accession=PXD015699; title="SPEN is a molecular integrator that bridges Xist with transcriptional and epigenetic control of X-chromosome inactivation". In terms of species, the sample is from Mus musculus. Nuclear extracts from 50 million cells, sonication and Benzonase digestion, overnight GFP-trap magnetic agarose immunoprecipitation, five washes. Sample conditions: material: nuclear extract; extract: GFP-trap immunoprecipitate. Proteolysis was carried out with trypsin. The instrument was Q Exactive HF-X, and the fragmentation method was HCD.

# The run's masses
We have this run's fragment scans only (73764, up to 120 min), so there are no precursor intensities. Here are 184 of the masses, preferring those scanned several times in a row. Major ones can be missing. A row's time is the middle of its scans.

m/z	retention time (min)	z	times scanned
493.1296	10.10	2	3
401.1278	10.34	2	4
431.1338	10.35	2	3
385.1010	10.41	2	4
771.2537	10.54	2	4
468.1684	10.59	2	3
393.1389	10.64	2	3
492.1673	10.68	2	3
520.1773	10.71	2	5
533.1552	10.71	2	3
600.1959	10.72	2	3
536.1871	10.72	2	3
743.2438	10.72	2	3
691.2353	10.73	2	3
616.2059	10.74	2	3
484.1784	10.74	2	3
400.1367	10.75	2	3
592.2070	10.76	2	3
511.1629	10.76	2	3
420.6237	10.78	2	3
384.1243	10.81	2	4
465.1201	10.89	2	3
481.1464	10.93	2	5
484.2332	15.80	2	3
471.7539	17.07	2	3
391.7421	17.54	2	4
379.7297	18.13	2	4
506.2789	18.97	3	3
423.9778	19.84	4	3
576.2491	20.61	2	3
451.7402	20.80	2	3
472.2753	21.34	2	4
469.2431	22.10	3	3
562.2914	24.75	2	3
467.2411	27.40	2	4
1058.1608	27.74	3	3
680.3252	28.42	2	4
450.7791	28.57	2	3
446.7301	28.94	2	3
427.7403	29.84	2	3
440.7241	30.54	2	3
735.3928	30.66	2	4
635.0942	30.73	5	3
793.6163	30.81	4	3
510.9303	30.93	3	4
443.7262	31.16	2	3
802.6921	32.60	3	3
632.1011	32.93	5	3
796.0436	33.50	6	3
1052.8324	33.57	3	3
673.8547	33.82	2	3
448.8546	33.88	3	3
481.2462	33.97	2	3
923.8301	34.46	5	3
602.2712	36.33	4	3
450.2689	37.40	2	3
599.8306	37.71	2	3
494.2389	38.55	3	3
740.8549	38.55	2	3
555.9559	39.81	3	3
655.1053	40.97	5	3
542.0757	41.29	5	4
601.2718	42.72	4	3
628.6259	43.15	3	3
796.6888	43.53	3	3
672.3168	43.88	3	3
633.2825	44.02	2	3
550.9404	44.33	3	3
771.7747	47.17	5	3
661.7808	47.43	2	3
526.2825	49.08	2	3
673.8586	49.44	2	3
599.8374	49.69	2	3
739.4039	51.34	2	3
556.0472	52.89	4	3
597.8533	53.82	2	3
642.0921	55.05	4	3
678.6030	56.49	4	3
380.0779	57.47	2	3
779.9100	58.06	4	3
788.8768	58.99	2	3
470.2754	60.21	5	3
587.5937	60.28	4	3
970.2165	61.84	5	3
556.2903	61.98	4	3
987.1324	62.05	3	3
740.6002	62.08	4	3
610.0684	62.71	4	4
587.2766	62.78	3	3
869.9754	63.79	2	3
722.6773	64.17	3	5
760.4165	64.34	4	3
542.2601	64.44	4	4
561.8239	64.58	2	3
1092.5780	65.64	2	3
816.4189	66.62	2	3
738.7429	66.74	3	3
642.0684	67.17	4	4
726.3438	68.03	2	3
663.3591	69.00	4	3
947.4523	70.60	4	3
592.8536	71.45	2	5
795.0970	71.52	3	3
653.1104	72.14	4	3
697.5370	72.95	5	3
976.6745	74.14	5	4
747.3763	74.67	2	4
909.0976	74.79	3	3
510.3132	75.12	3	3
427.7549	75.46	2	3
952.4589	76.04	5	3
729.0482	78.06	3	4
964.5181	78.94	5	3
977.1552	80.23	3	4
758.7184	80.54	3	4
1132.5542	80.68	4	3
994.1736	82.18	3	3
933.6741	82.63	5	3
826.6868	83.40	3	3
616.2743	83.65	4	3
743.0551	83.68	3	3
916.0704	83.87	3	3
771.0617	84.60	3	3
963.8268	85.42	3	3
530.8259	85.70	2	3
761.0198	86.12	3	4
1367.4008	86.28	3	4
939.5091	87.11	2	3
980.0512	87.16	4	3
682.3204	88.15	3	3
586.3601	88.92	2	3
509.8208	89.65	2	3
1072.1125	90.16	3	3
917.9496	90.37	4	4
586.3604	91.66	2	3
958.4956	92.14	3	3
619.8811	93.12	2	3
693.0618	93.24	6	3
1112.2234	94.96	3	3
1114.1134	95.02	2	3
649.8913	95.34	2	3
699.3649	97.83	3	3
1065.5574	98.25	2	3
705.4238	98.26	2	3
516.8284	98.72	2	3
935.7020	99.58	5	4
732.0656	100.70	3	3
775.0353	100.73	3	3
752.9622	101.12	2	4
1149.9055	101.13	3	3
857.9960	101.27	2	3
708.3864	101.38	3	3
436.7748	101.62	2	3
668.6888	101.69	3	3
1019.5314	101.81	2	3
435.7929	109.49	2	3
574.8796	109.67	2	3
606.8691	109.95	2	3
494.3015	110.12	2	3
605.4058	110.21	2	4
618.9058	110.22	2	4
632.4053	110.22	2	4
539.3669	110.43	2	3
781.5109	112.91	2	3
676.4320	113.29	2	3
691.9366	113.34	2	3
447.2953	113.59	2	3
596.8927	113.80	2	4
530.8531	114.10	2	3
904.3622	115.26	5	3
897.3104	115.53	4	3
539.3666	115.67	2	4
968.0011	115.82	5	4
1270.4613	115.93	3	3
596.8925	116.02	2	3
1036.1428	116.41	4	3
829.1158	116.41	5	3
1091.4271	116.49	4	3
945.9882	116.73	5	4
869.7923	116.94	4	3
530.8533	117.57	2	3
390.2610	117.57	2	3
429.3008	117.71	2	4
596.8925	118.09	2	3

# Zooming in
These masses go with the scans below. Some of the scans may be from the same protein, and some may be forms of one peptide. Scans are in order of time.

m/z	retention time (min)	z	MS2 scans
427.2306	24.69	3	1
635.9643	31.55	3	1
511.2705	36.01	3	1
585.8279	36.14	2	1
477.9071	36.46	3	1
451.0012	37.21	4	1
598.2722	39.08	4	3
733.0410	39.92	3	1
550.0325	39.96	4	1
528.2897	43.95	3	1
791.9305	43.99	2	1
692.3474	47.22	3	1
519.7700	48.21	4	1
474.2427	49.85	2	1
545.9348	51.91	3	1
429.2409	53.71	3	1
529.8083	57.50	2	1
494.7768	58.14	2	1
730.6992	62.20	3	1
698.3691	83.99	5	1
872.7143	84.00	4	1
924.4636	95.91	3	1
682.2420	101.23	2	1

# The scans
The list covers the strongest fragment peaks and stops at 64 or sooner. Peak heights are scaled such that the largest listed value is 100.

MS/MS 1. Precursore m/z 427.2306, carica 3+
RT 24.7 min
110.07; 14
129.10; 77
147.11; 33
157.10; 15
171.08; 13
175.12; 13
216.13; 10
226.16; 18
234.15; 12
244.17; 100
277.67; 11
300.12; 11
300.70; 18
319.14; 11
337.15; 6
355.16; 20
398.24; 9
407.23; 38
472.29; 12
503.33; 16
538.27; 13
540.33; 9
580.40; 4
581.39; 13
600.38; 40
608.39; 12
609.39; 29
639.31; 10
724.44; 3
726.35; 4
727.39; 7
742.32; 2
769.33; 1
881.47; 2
Annotation: none
Best match: no peptide assigned

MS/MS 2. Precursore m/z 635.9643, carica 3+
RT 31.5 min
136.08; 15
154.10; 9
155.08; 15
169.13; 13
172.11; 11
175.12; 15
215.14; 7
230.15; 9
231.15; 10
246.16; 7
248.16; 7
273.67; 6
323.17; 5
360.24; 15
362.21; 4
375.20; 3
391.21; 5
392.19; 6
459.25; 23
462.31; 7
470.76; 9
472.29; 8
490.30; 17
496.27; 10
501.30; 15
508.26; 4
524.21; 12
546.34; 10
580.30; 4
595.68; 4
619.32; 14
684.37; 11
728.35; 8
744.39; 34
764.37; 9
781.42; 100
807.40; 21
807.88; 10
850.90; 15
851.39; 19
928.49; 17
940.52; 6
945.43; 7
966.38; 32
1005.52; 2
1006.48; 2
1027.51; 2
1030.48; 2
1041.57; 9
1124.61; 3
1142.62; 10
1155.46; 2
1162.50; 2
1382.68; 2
Annotation: y2 = 248.16, y5 = 501.30, y7 = 744.39, y9 = 940.52, y9++ = 470.76, y13 = 1382.68, b5 = 524.21, b9 = 966.38, b11 = 1162.50, y2-H2O = 230.15
Best match: DAEAHPSEEPVNEGPVTK
P(correct): 90%
Source protein: RE1-silencing transcription factor (Rest, Q8VIG1)
Probable co-eluting peptide: KTLFPPQPQSK (2+), giving y3 = 362.21, y4 = 459.25, b4 = 490.30, y6 = 684.37, y7 = 781.42, y8 = 928.49, y9 = 1041.57, b10 = 1124.61, y10 = 1142.62

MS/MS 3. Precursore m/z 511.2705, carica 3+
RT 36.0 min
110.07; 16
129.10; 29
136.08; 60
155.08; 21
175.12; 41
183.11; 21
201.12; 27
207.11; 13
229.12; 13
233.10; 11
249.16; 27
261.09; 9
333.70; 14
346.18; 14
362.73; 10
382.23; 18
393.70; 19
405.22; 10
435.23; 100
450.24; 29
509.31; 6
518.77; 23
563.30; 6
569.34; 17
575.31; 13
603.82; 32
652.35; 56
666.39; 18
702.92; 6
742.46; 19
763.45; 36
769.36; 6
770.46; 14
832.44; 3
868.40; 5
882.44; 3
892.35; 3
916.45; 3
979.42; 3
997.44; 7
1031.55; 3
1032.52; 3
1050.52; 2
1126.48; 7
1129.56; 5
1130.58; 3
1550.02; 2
Annotation: y1 = 175.12, y7++ = 393.70, y8++ = 450.24, y9++ = 518.77, y10++ = 575.31, y11++ = 603.82, y12++ = 652.35, y12+++ = 435.23, b2 = 229.12, y7-NH3 = 769.36, y8-NH3 = 882.44, a2 = 201.12, int(PGLH) = 405.22, immonium H = 110.07
Best match: LDPGLHLGPGERDR
P(correct): 99%
Source protein: Kinesin-like protein KIFC1 (Kifc1, Q9QWT9)

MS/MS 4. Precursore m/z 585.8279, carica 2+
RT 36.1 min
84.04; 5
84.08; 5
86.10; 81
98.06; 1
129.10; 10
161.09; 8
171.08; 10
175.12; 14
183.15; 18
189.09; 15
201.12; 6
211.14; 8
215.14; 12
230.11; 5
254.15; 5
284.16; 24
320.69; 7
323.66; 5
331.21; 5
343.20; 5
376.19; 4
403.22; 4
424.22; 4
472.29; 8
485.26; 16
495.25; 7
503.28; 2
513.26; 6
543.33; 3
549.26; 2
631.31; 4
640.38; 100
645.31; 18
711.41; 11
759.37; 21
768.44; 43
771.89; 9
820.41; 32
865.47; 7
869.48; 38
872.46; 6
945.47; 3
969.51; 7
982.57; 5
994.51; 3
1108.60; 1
Annotation: y1 = 175.12, y4 = 472.29, y5 = 543.33, y6 = 640.38, y6++ = 320.69, y7 = 711.41, y8 = 768.44, y9 = 869.48, y10 = 982.57, b2 = 189.09, b4 = 403.22, b2-H2O = 171.08, b3-H2O = 284.16, b6-H2O = 513.26, a2 = 161.09, int(TV) = 201.12, int(TL) = 215.14, int(TGA) = 230.11, int(LTGA) = 343.20, immonium L/I = 86.10
Best match: STLTGAPAPTVR
P(correct): 99%
Source protein: Kinesin-like protein KIFC1 (Kifc1, Q9QWT9)

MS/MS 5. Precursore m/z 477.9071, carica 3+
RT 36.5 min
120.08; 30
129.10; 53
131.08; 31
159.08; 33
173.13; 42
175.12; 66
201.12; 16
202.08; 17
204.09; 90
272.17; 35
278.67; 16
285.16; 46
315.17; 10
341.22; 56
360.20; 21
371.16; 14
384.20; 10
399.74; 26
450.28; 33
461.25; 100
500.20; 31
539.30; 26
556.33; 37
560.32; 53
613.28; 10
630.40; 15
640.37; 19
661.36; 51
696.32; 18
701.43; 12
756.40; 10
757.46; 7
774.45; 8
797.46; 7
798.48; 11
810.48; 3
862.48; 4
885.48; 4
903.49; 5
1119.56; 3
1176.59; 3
Annotation: y1 = 175.12, y3 = 360.20, y4 = 461.25, y5 = 560.32, y6 = 661.36, y7 = 774.45, y8 = 903.49, y10 = 1119.56, y11 = 1176.59, b2 = 159.08, y8-H2O = 885.48, a2 = 131.08, int(VTN) = 315.17, int(PGSE) = 371.16, int(PGSEE) = 500.20, int(PGSEEL) = 613.28
Best match: ASPGSEELTVTNAR
P(correct): 99%
Source protein: Kinesin-like protein KIFC1 (Kifc1, Q9QWT9)

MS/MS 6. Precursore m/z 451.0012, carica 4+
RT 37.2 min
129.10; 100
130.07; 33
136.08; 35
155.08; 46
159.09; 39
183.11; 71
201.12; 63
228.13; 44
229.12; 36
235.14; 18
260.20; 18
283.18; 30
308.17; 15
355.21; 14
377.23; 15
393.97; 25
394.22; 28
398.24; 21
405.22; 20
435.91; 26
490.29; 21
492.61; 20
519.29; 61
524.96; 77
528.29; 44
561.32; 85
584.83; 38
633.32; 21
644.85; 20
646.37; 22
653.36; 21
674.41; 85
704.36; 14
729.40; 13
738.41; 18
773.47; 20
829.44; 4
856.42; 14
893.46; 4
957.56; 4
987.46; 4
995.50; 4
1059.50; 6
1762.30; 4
Compared with scan 3, the neutral mass is about 269.19 Da heavier. Recurring here: that scan's b2. Moved by the same mass, divided by the ion's charge: that scan's y7++ to 528.29 (y9++ here), y8++ to 584.83 (y10++ here), y9++ to 653.36 (y11++ here), y11++ to 738.41 (y13++ here), y12+++ to 524.96 (y14+++ here).
Annotation: y9++ = 528.29, y10++ = 584.83, y11++ = 653.36, y11+++ = 435.91, y13++ = 738.41, y13+++ = 492.61, y14+++ = 524.96, y14++++ = 393.97, b2 = 229.12, y9-H2O++ = 519.29, y11-NH3++ = 644.85, y13-H2O++ = 729.40, a2 = 201.12, int(GLH) = 308.17, int(PGLH) = 405.22, y14++++ 13C = 394.22
Best match: LDPGLHLGPGERDRLR
P(correct): 90%
Source protein: Kinesin-like protein KIFC1 (Kifc1, Q9QWT9)

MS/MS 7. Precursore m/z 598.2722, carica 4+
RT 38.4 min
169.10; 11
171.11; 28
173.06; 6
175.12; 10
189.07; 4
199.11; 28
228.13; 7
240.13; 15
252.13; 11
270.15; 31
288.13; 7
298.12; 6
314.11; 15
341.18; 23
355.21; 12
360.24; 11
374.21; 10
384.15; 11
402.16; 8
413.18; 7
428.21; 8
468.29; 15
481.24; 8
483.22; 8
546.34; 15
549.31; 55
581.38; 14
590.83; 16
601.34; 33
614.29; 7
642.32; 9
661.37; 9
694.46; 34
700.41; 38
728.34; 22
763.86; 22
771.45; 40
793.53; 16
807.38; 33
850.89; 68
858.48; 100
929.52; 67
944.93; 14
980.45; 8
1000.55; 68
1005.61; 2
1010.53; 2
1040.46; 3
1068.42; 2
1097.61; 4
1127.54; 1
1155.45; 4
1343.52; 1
Annotation: none
Best match: unidentified
Seems to contain ions of: GDQTVLILHAK (2+), giving b2 = 173.06, y3 = 355.21, b4 = 402.16, y4 = 468.29, y5 = 581.38, y6 = 694.46, y7 = 793.53

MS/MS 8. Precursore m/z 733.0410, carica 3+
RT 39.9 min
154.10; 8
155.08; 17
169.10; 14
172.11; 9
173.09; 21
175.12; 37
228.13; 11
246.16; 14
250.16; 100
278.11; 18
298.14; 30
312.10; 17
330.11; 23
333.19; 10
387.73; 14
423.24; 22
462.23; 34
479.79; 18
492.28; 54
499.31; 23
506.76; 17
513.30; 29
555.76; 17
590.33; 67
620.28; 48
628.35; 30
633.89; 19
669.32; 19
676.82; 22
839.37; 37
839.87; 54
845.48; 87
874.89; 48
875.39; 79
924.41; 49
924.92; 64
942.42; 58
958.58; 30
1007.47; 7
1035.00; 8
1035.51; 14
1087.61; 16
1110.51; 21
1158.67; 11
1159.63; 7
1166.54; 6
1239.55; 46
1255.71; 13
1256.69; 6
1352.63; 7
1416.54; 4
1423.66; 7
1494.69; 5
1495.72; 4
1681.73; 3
Annotation: y1 = 175.12, y2 = 246.16, y3 = 333.19, y4 = 462.23, y5 = 590.33, y7++ = 387.73, y8 = 845.48, y8++ = 423.24, y9 = 958.58, y9++ = 479.79, y10 = 1087.61, y12 = 1255.71, y12++ = 628.35, y21++ = 1035.00, b7 = 669.32, b10 = 942.42, b12 = 1110.51, b12++ = 555.76, b13 = 1239.55, b13++ = 620.28, b14 = 1352.63, b14++ = 676.82, b15 = 1423.66, b16 = 1494.69, b2-NH3 = 169.10, b10-H2O = 924.41, int(GP) = 155.08, int(PAE) = 298.14, y21++ 13C = 1035.51
Best match: KGGPEEAGESPAELAALKESAR
P(correct): 99%
Source protein: RE1-silencing transcription factor (Rest, Q8VIG1)

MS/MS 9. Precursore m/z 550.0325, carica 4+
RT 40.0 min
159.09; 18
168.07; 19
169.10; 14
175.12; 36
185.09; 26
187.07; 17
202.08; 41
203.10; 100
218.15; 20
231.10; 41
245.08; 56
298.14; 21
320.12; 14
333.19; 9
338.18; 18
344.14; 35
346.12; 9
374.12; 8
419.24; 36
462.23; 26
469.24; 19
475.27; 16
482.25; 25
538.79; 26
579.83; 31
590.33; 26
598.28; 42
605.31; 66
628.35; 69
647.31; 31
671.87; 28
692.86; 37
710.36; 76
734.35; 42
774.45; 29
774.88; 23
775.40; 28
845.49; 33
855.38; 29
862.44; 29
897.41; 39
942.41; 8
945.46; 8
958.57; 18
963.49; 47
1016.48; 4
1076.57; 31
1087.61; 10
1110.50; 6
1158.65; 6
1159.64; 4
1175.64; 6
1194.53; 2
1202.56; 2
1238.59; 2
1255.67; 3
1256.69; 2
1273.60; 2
Same neutral mass as scan 8, in a different charge state and at about the same time. The peaks in common include that scan's y1, y3, y4, y5, y8, y9, y10 and y12++.
Annotation: y1 = 175.12, y3 = 333.19, y4 = 462.23, y5 = 590.33, y7 = 774.45, y8 = 845.49, y9 = 958.57, y10 = 1087.61, y11 = 1158.65, y11++ = 579.83, y12++ = 628.35, y12+++ = 419.24, y13++ = 671.87, b5 = 469.24, b6 = 598.28, b9 = 855.38, b10 = 942.41, b12 = 1110.50, b2-NH3 = 169.10, int(PAE) = 298.14
Best match: KGGPEEAGESPAELAALKESAR
P(correct): 99%
Source protein: RE1-silencing transcription factor (Rest, Q8VIG1)

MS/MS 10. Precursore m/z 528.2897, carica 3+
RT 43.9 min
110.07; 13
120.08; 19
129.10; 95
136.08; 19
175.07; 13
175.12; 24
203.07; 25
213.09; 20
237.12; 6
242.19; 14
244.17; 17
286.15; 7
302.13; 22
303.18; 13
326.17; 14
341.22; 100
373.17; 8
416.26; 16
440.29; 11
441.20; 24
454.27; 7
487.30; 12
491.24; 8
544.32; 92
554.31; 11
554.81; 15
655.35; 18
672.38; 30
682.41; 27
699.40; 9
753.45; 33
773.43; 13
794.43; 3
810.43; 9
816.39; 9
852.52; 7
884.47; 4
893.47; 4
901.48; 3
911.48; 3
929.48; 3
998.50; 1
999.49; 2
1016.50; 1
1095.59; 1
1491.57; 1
Annotation: y1 = 175.12, y2 = 303.18, y3 = 416.26, y4 = 487.30, y5 = 544.32, y6 = 672.38, y7 = 773.43, y8 = 901.48, y9 = 1016.50, b2 = 242.19, b4 = 454.27, b7 = 810.43, b8 = 911.48, y2-NH3 = 286.15, y6-NH3 = 655.35, y9-H2O = 998.50, y9-NH3 = 999.49, b8-H2O = 893.47, int(LPD) = 326.17, int(PDLD) = 441.20
Best match: KLPDLDQTQGALQR
P(correct): 99%
Source protein: WD repeat-containing protein 74 (Wdr74, Q8VCG3)
Probable co-eluting peptide: SDVALEVPPK (2+), giving b2 = 203.07, y2 = 244.17, b3 = 302.13, y3 = 341.22, b4 = 373.17, y4 = 440.29, y7 = 753.45, y8 = 852.52

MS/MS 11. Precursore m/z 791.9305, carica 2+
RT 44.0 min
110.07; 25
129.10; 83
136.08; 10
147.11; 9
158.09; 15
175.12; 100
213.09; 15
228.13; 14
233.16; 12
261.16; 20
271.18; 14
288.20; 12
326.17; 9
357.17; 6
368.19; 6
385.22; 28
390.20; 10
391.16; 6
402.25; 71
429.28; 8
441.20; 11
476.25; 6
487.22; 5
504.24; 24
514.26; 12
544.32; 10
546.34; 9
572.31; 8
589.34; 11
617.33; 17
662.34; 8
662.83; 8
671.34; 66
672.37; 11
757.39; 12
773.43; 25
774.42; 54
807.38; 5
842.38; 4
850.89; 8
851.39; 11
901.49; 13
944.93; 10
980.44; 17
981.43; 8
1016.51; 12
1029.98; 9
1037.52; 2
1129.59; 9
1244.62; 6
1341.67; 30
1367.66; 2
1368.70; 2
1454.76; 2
The same neutral mass as scan 10, in a different charge state and at about the same time. The peaks in common include scan 10's y1, y5, y7, y8 and y9.
Annotation: y1 = 175.12, y5 = 544.32, y7 = 773.43, y8 = 901.49, y9 = 1016.51, y10 = 1129.59, y11 = 1244.62, y12 = 1341.67, y12++ = 671.34, y13 = 1454.76, y1-NH3 = 158.09, y12-H2O++ = 662.34, y12-NH3++ = 662.83, int(LPD) = 326.17, int(LDQ) = 357.17, int(PDLD) = 441.20
Best match: KLPDLDQTQGALQR
P(correct): 98%
Source protein: WD repeat-containing protein 74 (Wdr74, Q8VCG3)

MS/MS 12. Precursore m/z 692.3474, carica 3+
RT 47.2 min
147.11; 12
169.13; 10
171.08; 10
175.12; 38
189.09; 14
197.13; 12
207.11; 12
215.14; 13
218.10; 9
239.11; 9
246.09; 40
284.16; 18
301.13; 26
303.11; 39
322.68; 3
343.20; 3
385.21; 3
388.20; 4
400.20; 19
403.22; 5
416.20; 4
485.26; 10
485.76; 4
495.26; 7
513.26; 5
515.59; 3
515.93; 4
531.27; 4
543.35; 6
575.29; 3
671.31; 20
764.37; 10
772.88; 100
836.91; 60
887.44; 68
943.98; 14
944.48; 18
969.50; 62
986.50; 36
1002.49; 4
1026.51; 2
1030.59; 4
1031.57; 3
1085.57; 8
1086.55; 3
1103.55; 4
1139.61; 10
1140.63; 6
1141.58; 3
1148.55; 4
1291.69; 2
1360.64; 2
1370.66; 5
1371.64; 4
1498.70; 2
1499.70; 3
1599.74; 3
Relative to scan 4, the neutral mass is about 904.38 Da heavier. Shared peaks include scan 4's b2, b4 and y1. Shifted by that mass, divided by the ion's charge: that scan's y6++ to 772.88 (y13++ here).
Annotation: y1 = 175.12, y5 = 671.31, y13++ = 772.88, y15++ = 836.91, y16++ = 887.44, y17++ = 943.98, b2 = 189.09, b4 = 403.22, b6 = 531.27, y13-NH3++ = 764.37, b2-H2O = 171.08, b3-H2O = 284.16, b4-H2O = 385.21, b6-H2O = 513.26, int(TL-H2O) = 197.13, int(TL) = 215.14, int(LTGA) = 343.20, y17++ 13C = 944.48
Best match: STLTGAPAPTVRHDFSFDR
P(correct): 90%
Source protein: Kinesin-like protein KIFC1 (Kifc1, Q9QWT9)
Probable co-eluting peptide: NMGLPAQDLSNPK (2+), giving y1 = 147.11, b2 = 246.09, b3 = 303.11, b4 = 416.20, y9 = 969.50, y11 = 1139.61

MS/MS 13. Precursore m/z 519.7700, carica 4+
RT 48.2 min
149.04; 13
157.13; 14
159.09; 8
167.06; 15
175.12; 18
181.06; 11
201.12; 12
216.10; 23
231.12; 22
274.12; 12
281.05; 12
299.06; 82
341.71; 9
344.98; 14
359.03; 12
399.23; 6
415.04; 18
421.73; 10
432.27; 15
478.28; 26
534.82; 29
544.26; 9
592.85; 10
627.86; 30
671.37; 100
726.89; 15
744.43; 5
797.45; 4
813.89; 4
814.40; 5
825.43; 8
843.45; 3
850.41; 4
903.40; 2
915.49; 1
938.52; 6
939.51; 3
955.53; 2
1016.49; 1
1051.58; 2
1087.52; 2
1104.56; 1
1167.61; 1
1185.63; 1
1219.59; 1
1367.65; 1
Annotation: none
Best match: not identified

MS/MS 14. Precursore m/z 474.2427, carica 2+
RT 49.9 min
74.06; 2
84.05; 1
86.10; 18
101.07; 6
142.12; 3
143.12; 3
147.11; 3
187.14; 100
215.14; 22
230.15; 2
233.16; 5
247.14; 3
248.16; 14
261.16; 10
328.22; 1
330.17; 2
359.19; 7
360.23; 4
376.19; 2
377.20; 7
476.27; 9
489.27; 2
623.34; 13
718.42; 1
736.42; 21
Annotation: y1 = 147.11, y2 = 261.16, y3 = 360.23, y7 = 718.42, immonium T = 74.06
Best match: NDSVATVNK
P(correct): 90%
Source protein: PWWP domain-containing protein 2A (Pwwp2a, Q69Z61)

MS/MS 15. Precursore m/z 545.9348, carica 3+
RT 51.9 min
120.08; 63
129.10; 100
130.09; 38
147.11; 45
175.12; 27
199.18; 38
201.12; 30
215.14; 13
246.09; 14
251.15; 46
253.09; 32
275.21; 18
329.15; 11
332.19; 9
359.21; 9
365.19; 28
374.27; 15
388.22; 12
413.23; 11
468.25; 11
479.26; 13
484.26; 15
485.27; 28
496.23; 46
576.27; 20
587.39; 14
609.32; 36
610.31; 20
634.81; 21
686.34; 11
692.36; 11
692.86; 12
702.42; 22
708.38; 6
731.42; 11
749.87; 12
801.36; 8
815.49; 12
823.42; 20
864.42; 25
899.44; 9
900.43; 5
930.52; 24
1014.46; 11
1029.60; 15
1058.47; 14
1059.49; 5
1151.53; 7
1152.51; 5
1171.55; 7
Annotation: y1 = 147.11, y4 = 388.22, y5 = 485.27, y7 = 731.42, y12++ = 692.36, y13++ = 749.87, b2 = 253.09, b9 = 1151.53, b9++ = 576.27, y1-H2O = 129.10, y1-NH3 = 130.09, y5-NH3 = 468.25, y11-NH3++ = 610.31, immonium F = 120.08, y12++ 13C = 692.86
Best match: HDFSFDRVFPPGSK
P(correct): 90%
Source protein: Kinesin-like protein KIFC1 (Kifc1, Q9QWT9)
Probable co-eluting peptide: LHNMIVDLDNVVKK (3+), giving b2 = 251.15, y2 = 275.21, b3 = 365.19, y3 = 374.27, b4 = 496.23, y5 = 587.39, b5 = 609.32, b6 = 708.38, b7 = 823.42, y8 = 930.52, y9 = 1029.60

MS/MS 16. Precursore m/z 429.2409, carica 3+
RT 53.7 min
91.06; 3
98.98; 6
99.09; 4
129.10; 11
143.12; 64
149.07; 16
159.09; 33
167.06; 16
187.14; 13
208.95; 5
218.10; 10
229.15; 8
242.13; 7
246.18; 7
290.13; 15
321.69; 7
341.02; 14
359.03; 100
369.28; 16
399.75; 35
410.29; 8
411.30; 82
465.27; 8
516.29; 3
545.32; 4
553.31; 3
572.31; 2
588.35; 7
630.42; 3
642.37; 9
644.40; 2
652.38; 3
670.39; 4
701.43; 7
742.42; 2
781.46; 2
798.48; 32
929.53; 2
Annotation: y2 = 246.18, y5 = 588.35, y6 = 701.43, y7 = 798.48, y7++ = 399.75, y8 = 929.53, y8++ = 465.27, y1-H2O = 129.10, y7-NH3 = 781.46, a2 = 143.12, int(PLGRE) = 553.31, int(PLGREV) = 652.38, immonium W = 159.09
Best match: GLWMPLGREVK
P(correct): 99%
Source protein: Retinitis pigmentosa 9 protein homolog (rp9, P97762)

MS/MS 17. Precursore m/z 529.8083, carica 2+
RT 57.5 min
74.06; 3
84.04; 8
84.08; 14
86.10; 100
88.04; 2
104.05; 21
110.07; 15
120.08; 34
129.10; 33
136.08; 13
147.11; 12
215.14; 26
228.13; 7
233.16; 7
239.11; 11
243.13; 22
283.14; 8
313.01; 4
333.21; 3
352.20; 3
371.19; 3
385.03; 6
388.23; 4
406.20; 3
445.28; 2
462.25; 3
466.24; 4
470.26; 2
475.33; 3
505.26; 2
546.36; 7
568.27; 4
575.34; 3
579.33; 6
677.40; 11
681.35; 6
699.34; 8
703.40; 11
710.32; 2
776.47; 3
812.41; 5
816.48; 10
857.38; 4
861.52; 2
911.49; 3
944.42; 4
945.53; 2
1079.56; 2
Annotation: y1 = 147.11, y3 = 333.21, y4 = 462.25, y5 = 575.34, y7 = 703.40, y7++ = 352.20, y8 = 816.48, y9 = 945.53, b2 = 243.13, y1-H2O = 129.10, a2 = 215.14, int(EIGA) = 371.19, immonium E-H2O = 84.04, immonium K-NH3 = 84.08, immonium L/I = 86.10
Best match: LEIGALEVSK
P(correct): 99%
Source protein: PRAME like 30 (Pramel30, L7MU96)

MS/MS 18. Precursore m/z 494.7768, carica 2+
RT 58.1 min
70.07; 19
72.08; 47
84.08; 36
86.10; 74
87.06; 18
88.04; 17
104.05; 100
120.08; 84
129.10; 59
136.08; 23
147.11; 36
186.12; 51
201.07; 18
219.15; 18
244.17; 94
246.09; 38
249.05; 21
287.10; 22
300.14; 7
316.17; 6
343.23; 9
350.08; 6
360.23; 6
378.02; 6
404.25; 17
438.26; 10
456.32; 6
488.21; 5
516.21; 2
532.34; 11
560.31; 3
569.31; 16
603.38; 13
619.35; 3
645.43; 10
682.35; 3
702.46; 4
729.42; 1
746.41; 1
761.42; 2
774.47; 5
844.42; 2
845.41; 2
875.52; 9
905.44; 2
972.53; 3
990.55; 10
Annotation: y1 = 147.11, y2 = 244.17, y3 = 343.23, y4 = 456.32, y5 = 603.38, y6 = 702.46, b3 = 287.10, y1-H2O = 129.10, b5-NH3 = 516.21, a1 = 88.04, int(VFL) = 360.23, immonium P = 70.07, immonium V = 72.08, immonium K-NH3 = 84.08, immonium L/I = 86.10, immonium N = 87.06, immonium F = 120.08
Best match: DGNVFLVPK
P(correct): 99%
Source protein: Nuclear factor erythroid 2-related factor 2 (Nfe2l2, Q60795)
Probable co-eluting peptide: MNVFDTELKGLSK (3+), giving b2 = 246.09, y4 = 404.25, y5 = 532.34, y6 = 645.43, y7 = 774.47, y8 = 875.52, y9 = 990.55

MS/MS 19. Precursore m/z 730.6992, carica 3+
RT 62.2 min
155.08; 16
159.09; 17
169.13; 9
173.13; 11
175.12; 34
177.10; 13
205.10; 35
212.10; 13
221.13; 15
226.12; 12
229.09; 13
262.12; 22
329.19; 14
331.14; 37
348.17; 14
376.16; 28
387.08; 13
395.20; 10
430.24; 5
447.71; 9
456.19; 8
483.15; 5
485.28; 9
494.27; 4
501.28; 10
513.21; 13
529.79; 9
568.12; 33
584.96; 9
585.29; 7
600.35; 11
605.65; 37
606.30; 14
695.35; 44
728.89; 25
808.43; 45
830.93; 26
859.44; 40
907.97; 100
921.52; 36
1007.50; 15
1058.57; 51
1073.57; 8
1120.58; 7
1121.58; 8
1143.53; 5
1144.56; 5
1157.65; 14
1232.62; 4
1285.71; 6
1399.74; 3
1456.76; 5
Annotation: y1 = 175.12, y3 = 395.20, y4 = 494.27, y6 = 695.35, y7 = 808.43, y8 = 921.52, y9 = 1058.57, y9++ = 529.79, y10 = 1157.65, y12 = 1399.74, y13 = 1456.76, y13++ = 728.89, y15++ = 830.93, y16++ = 859.44, y17++ = 907.97, b2 = 205.10, b3 = 262.12, b4 = 376.16, b5-NH3 = 456.19, b6-NH3 = 513.21, a2 = 177.10, a4 = 348.17, int(PG) = 155.08, int(NP) = 212.10, int(GGN) = 229.09
Best match: FGGNPGGFGNQVHLISNVYGR
P(correct): 99%
Source protein: TAR DNA-binding protein 43 (Tardbp, Q6VYI4)

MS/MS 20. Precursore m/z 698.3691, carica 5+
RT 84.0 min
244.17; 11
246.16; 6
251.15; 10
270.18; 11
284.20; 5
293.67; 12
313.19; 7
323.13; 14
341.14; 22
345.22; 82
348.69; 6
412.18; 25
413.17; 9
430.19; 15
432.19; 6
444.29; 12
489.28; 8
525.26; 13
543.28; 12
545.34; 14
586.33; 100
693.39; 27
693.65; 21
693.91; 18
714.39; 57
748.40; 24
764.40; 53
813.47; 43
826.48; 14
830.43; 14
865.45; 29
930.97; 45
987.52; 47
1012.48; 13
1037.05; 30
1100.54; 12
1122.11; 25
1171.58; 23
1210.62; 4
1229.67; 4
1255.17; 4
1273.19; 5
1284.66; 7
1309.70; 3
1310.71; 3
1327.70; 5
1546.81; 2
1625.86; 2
Annotation: y6 = 764.40, y15++ = 865.45, y16++ = 930.97, y17++ = 987.52, y18++ = 1037.05, y20++ = 1122.11, y20+++ = 748.40, b4 = 430.19, b5 = 543.28, b3-H2O = 341.14, b4-H2O = 412.18, b5-H2O = 525.26, int(GLV) = 270.18, int(LGL) = 284.20, int(QAI) = 313.19
Best match: ETQAINSSLSTLGLVIMALSNKESHVPYRNSK
P(correct): 90%
Source protein: Kinesin-like protein KIFC1 (Kifc1, Q9QWT9)

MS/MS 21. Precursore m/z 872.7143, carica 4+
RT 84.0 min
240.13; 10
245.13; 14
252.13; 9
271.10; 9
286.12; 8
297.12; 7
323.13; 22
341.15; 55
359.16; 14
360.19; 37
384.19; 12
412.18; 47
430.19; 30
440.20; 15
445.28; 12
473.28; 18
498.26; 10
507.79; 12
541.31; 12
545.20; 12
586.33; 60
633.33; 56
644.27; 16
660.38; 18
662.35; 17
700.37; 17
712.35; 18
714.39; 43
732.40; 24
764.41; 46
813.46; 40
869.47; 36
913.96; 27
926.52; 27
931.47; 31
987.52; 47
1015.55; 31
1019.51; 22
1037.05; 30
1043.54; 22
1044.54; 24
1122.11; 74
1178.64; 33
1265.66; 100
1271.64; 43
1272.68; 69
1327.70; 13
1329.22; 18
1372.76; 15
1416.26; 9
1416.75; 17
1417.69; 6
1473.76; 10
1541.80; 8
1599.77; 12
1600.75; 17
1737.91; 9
The same neutral mass as scan 20, at another charge and at about the same time. Shared peaks include scan 20's b4, y6, y17++, y18++ and y20++.
Annotation: y6 = 764.41, y17++ = 987.52, y18++ = 1037.05, y20++ = 1122.11, y21++ = 1178.64, y23++ = 1272.68, y24++ = 1329.22, y25++ = 1372.76, y26++ = 1416.26, b3 = 359.16, b4 = 430.19, b3-H2O = 341.15, b4-H2O = 412.18, int(VPY) = 360.19
Best match: ETQAINSSLSTLGLVIMALSNKESHVPYRNSK
P(correct): 90%
Source protein: Kinesin-like protein KIFC1 (Kifc1, Q9QWT9)

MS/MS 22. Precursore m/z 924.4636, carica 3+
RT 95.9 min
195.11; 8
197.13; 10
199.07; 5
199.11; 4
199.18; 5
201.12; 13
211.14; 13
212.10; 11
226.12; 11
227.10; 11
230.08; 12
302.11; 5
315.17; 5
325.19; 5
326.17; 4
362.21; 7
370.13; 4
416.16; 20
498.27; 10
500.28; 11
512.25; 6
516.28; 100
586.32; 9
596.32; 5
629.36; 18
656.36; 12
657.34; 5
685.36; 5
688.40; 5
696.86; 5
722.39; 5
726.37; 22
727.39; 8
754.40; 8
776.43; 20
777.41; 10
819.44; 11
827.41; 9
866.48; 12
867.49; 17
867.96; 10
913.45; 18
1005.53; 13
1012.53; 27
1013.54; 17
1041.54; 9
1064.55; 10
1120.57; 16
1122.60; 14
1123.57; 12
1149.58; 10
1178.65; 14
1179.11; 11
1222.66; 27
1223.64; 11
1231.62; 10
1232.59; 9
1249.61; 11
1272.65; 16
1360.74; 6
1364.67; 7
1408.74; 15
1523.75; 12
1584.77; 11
Annotation: y3 = 362.21, y5 = 516.28, y6 = 629.36, y7 = 776.43, y9 = 1005.53, y10 = 1120.57, y18++ = 1064.55, b2 = 230.08, b3 = 416.16, b7 = 913.45, b8 = 1012.53, b10 = 1222.66, b11 = 1408.74, b12 = 1523.75, y5-H2O = 498.27, y11-NH3 = 1231.62, int(VP) = 197.13, int(PI) = 211.14, int(DW) = 302.11, int(PIWD) = 512.25
Best match: NDWLDLRVPIWDQDTQFLPGSQK
P(correct): 99%
Source protein: WD repeat-containing protein 74 (Wdr74, Q8VCG3)

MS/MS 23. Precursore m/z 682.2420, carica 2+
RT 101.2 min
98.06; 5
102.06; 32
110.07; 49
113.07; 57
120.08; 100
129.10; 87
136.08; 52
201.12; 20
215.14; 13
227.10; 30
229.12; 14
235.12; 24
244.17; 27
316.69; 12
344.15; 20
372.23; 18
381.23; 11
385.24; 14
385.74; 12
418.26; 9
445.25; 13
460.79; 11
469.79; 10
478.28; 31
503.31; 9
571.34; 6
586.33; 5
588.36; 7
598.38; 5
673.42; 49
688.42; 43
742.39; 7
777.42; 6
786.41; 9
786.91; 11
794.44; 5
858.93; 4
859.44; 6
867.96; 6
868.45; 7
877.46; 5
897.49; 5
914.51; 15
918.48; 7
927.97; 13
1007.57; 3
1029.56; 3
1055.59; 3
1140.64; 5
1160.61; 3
Annotation: none
Best match: unidentified

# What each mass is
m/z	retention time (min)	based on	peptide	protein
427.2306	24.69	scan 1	no label	-
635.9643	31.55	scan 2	DAEAHPSEEPVNEGPVTK	Rest
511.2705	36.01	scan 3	LDPGLHLGPGERDR	Kifc1
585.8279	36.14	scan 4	STLTGAPAPTVR	Kifc1
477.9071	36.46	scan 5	ASPGSEELTVTNAR	Kifc1
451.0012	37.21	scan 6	LDPGLHLGPGERDRLR	Kifc1
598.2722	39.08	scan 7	no label	-
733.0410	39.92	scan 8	KGGPEEAGESPAELAALKESAR	Rest
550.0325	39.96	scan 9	KGGPEEAGESPAELAALKESAR	Rest
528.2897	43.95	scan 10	KLPDLDQTQGALQR	Wdr74
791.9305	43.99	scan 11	KLPDLDQTQGALQR	Wdr74
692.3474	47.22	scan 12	STLTGAPAPTVRHDFSFDR	Kifc1
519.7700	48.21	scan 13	no label	-
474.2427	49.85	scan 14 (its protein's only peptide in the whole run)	NDSVATVNK	Pwwp2a (rests on one peptide)
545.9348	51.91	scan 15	HDFSFDRVFPPGSK	Kifc1
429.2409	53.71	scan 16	GLWMPLGREVK	rp9
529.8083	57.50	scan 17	LEIGALEVSK	Pramel30
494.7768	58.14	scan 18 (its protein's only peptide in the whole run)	DGNVFLVPK	Nfe2l2 (rests on one peptide)
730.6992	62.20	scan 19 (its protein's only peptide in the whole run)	FGGNPGGFGNQVHLISNVYGR	Tardbp (rests on one peptide)
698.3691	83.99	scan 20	ETQAINSSLSTLGLVIMALSNKESHVPYRNSK	Kifc1
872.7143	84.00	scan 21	ETQAINSSLSTLGLVIMALSNKESHVPYRNSK	Kifc1
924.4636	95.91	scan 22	NDWLDLRVPIWDQDTQFLPGSQK	Wdr74
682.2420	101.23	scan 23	no label	-

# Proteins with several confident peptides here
- Scans 2, 8 and 9: 2 peptides of RE1-silencing transcription factor (Rest, Q8VIG1). These scans cover residues 527-544 and 879-900 of its 1082 residues.
- Scans 3, 4, 5, 6, 12, 15, 20 and 21: 7 peptides of Kinesin-like protein KIFC1 (Kifc1, Q9QWT9). These scans cover residues 359-384, 491-504 and 573-620 of its 674 residues.
- Scans 10, 11 and 22: 2 peptides of WD repeat-containing protein 74 (Wdr74, Q8VCG3). These scans cover residues 175-197 and 359-372 of its 384 residues.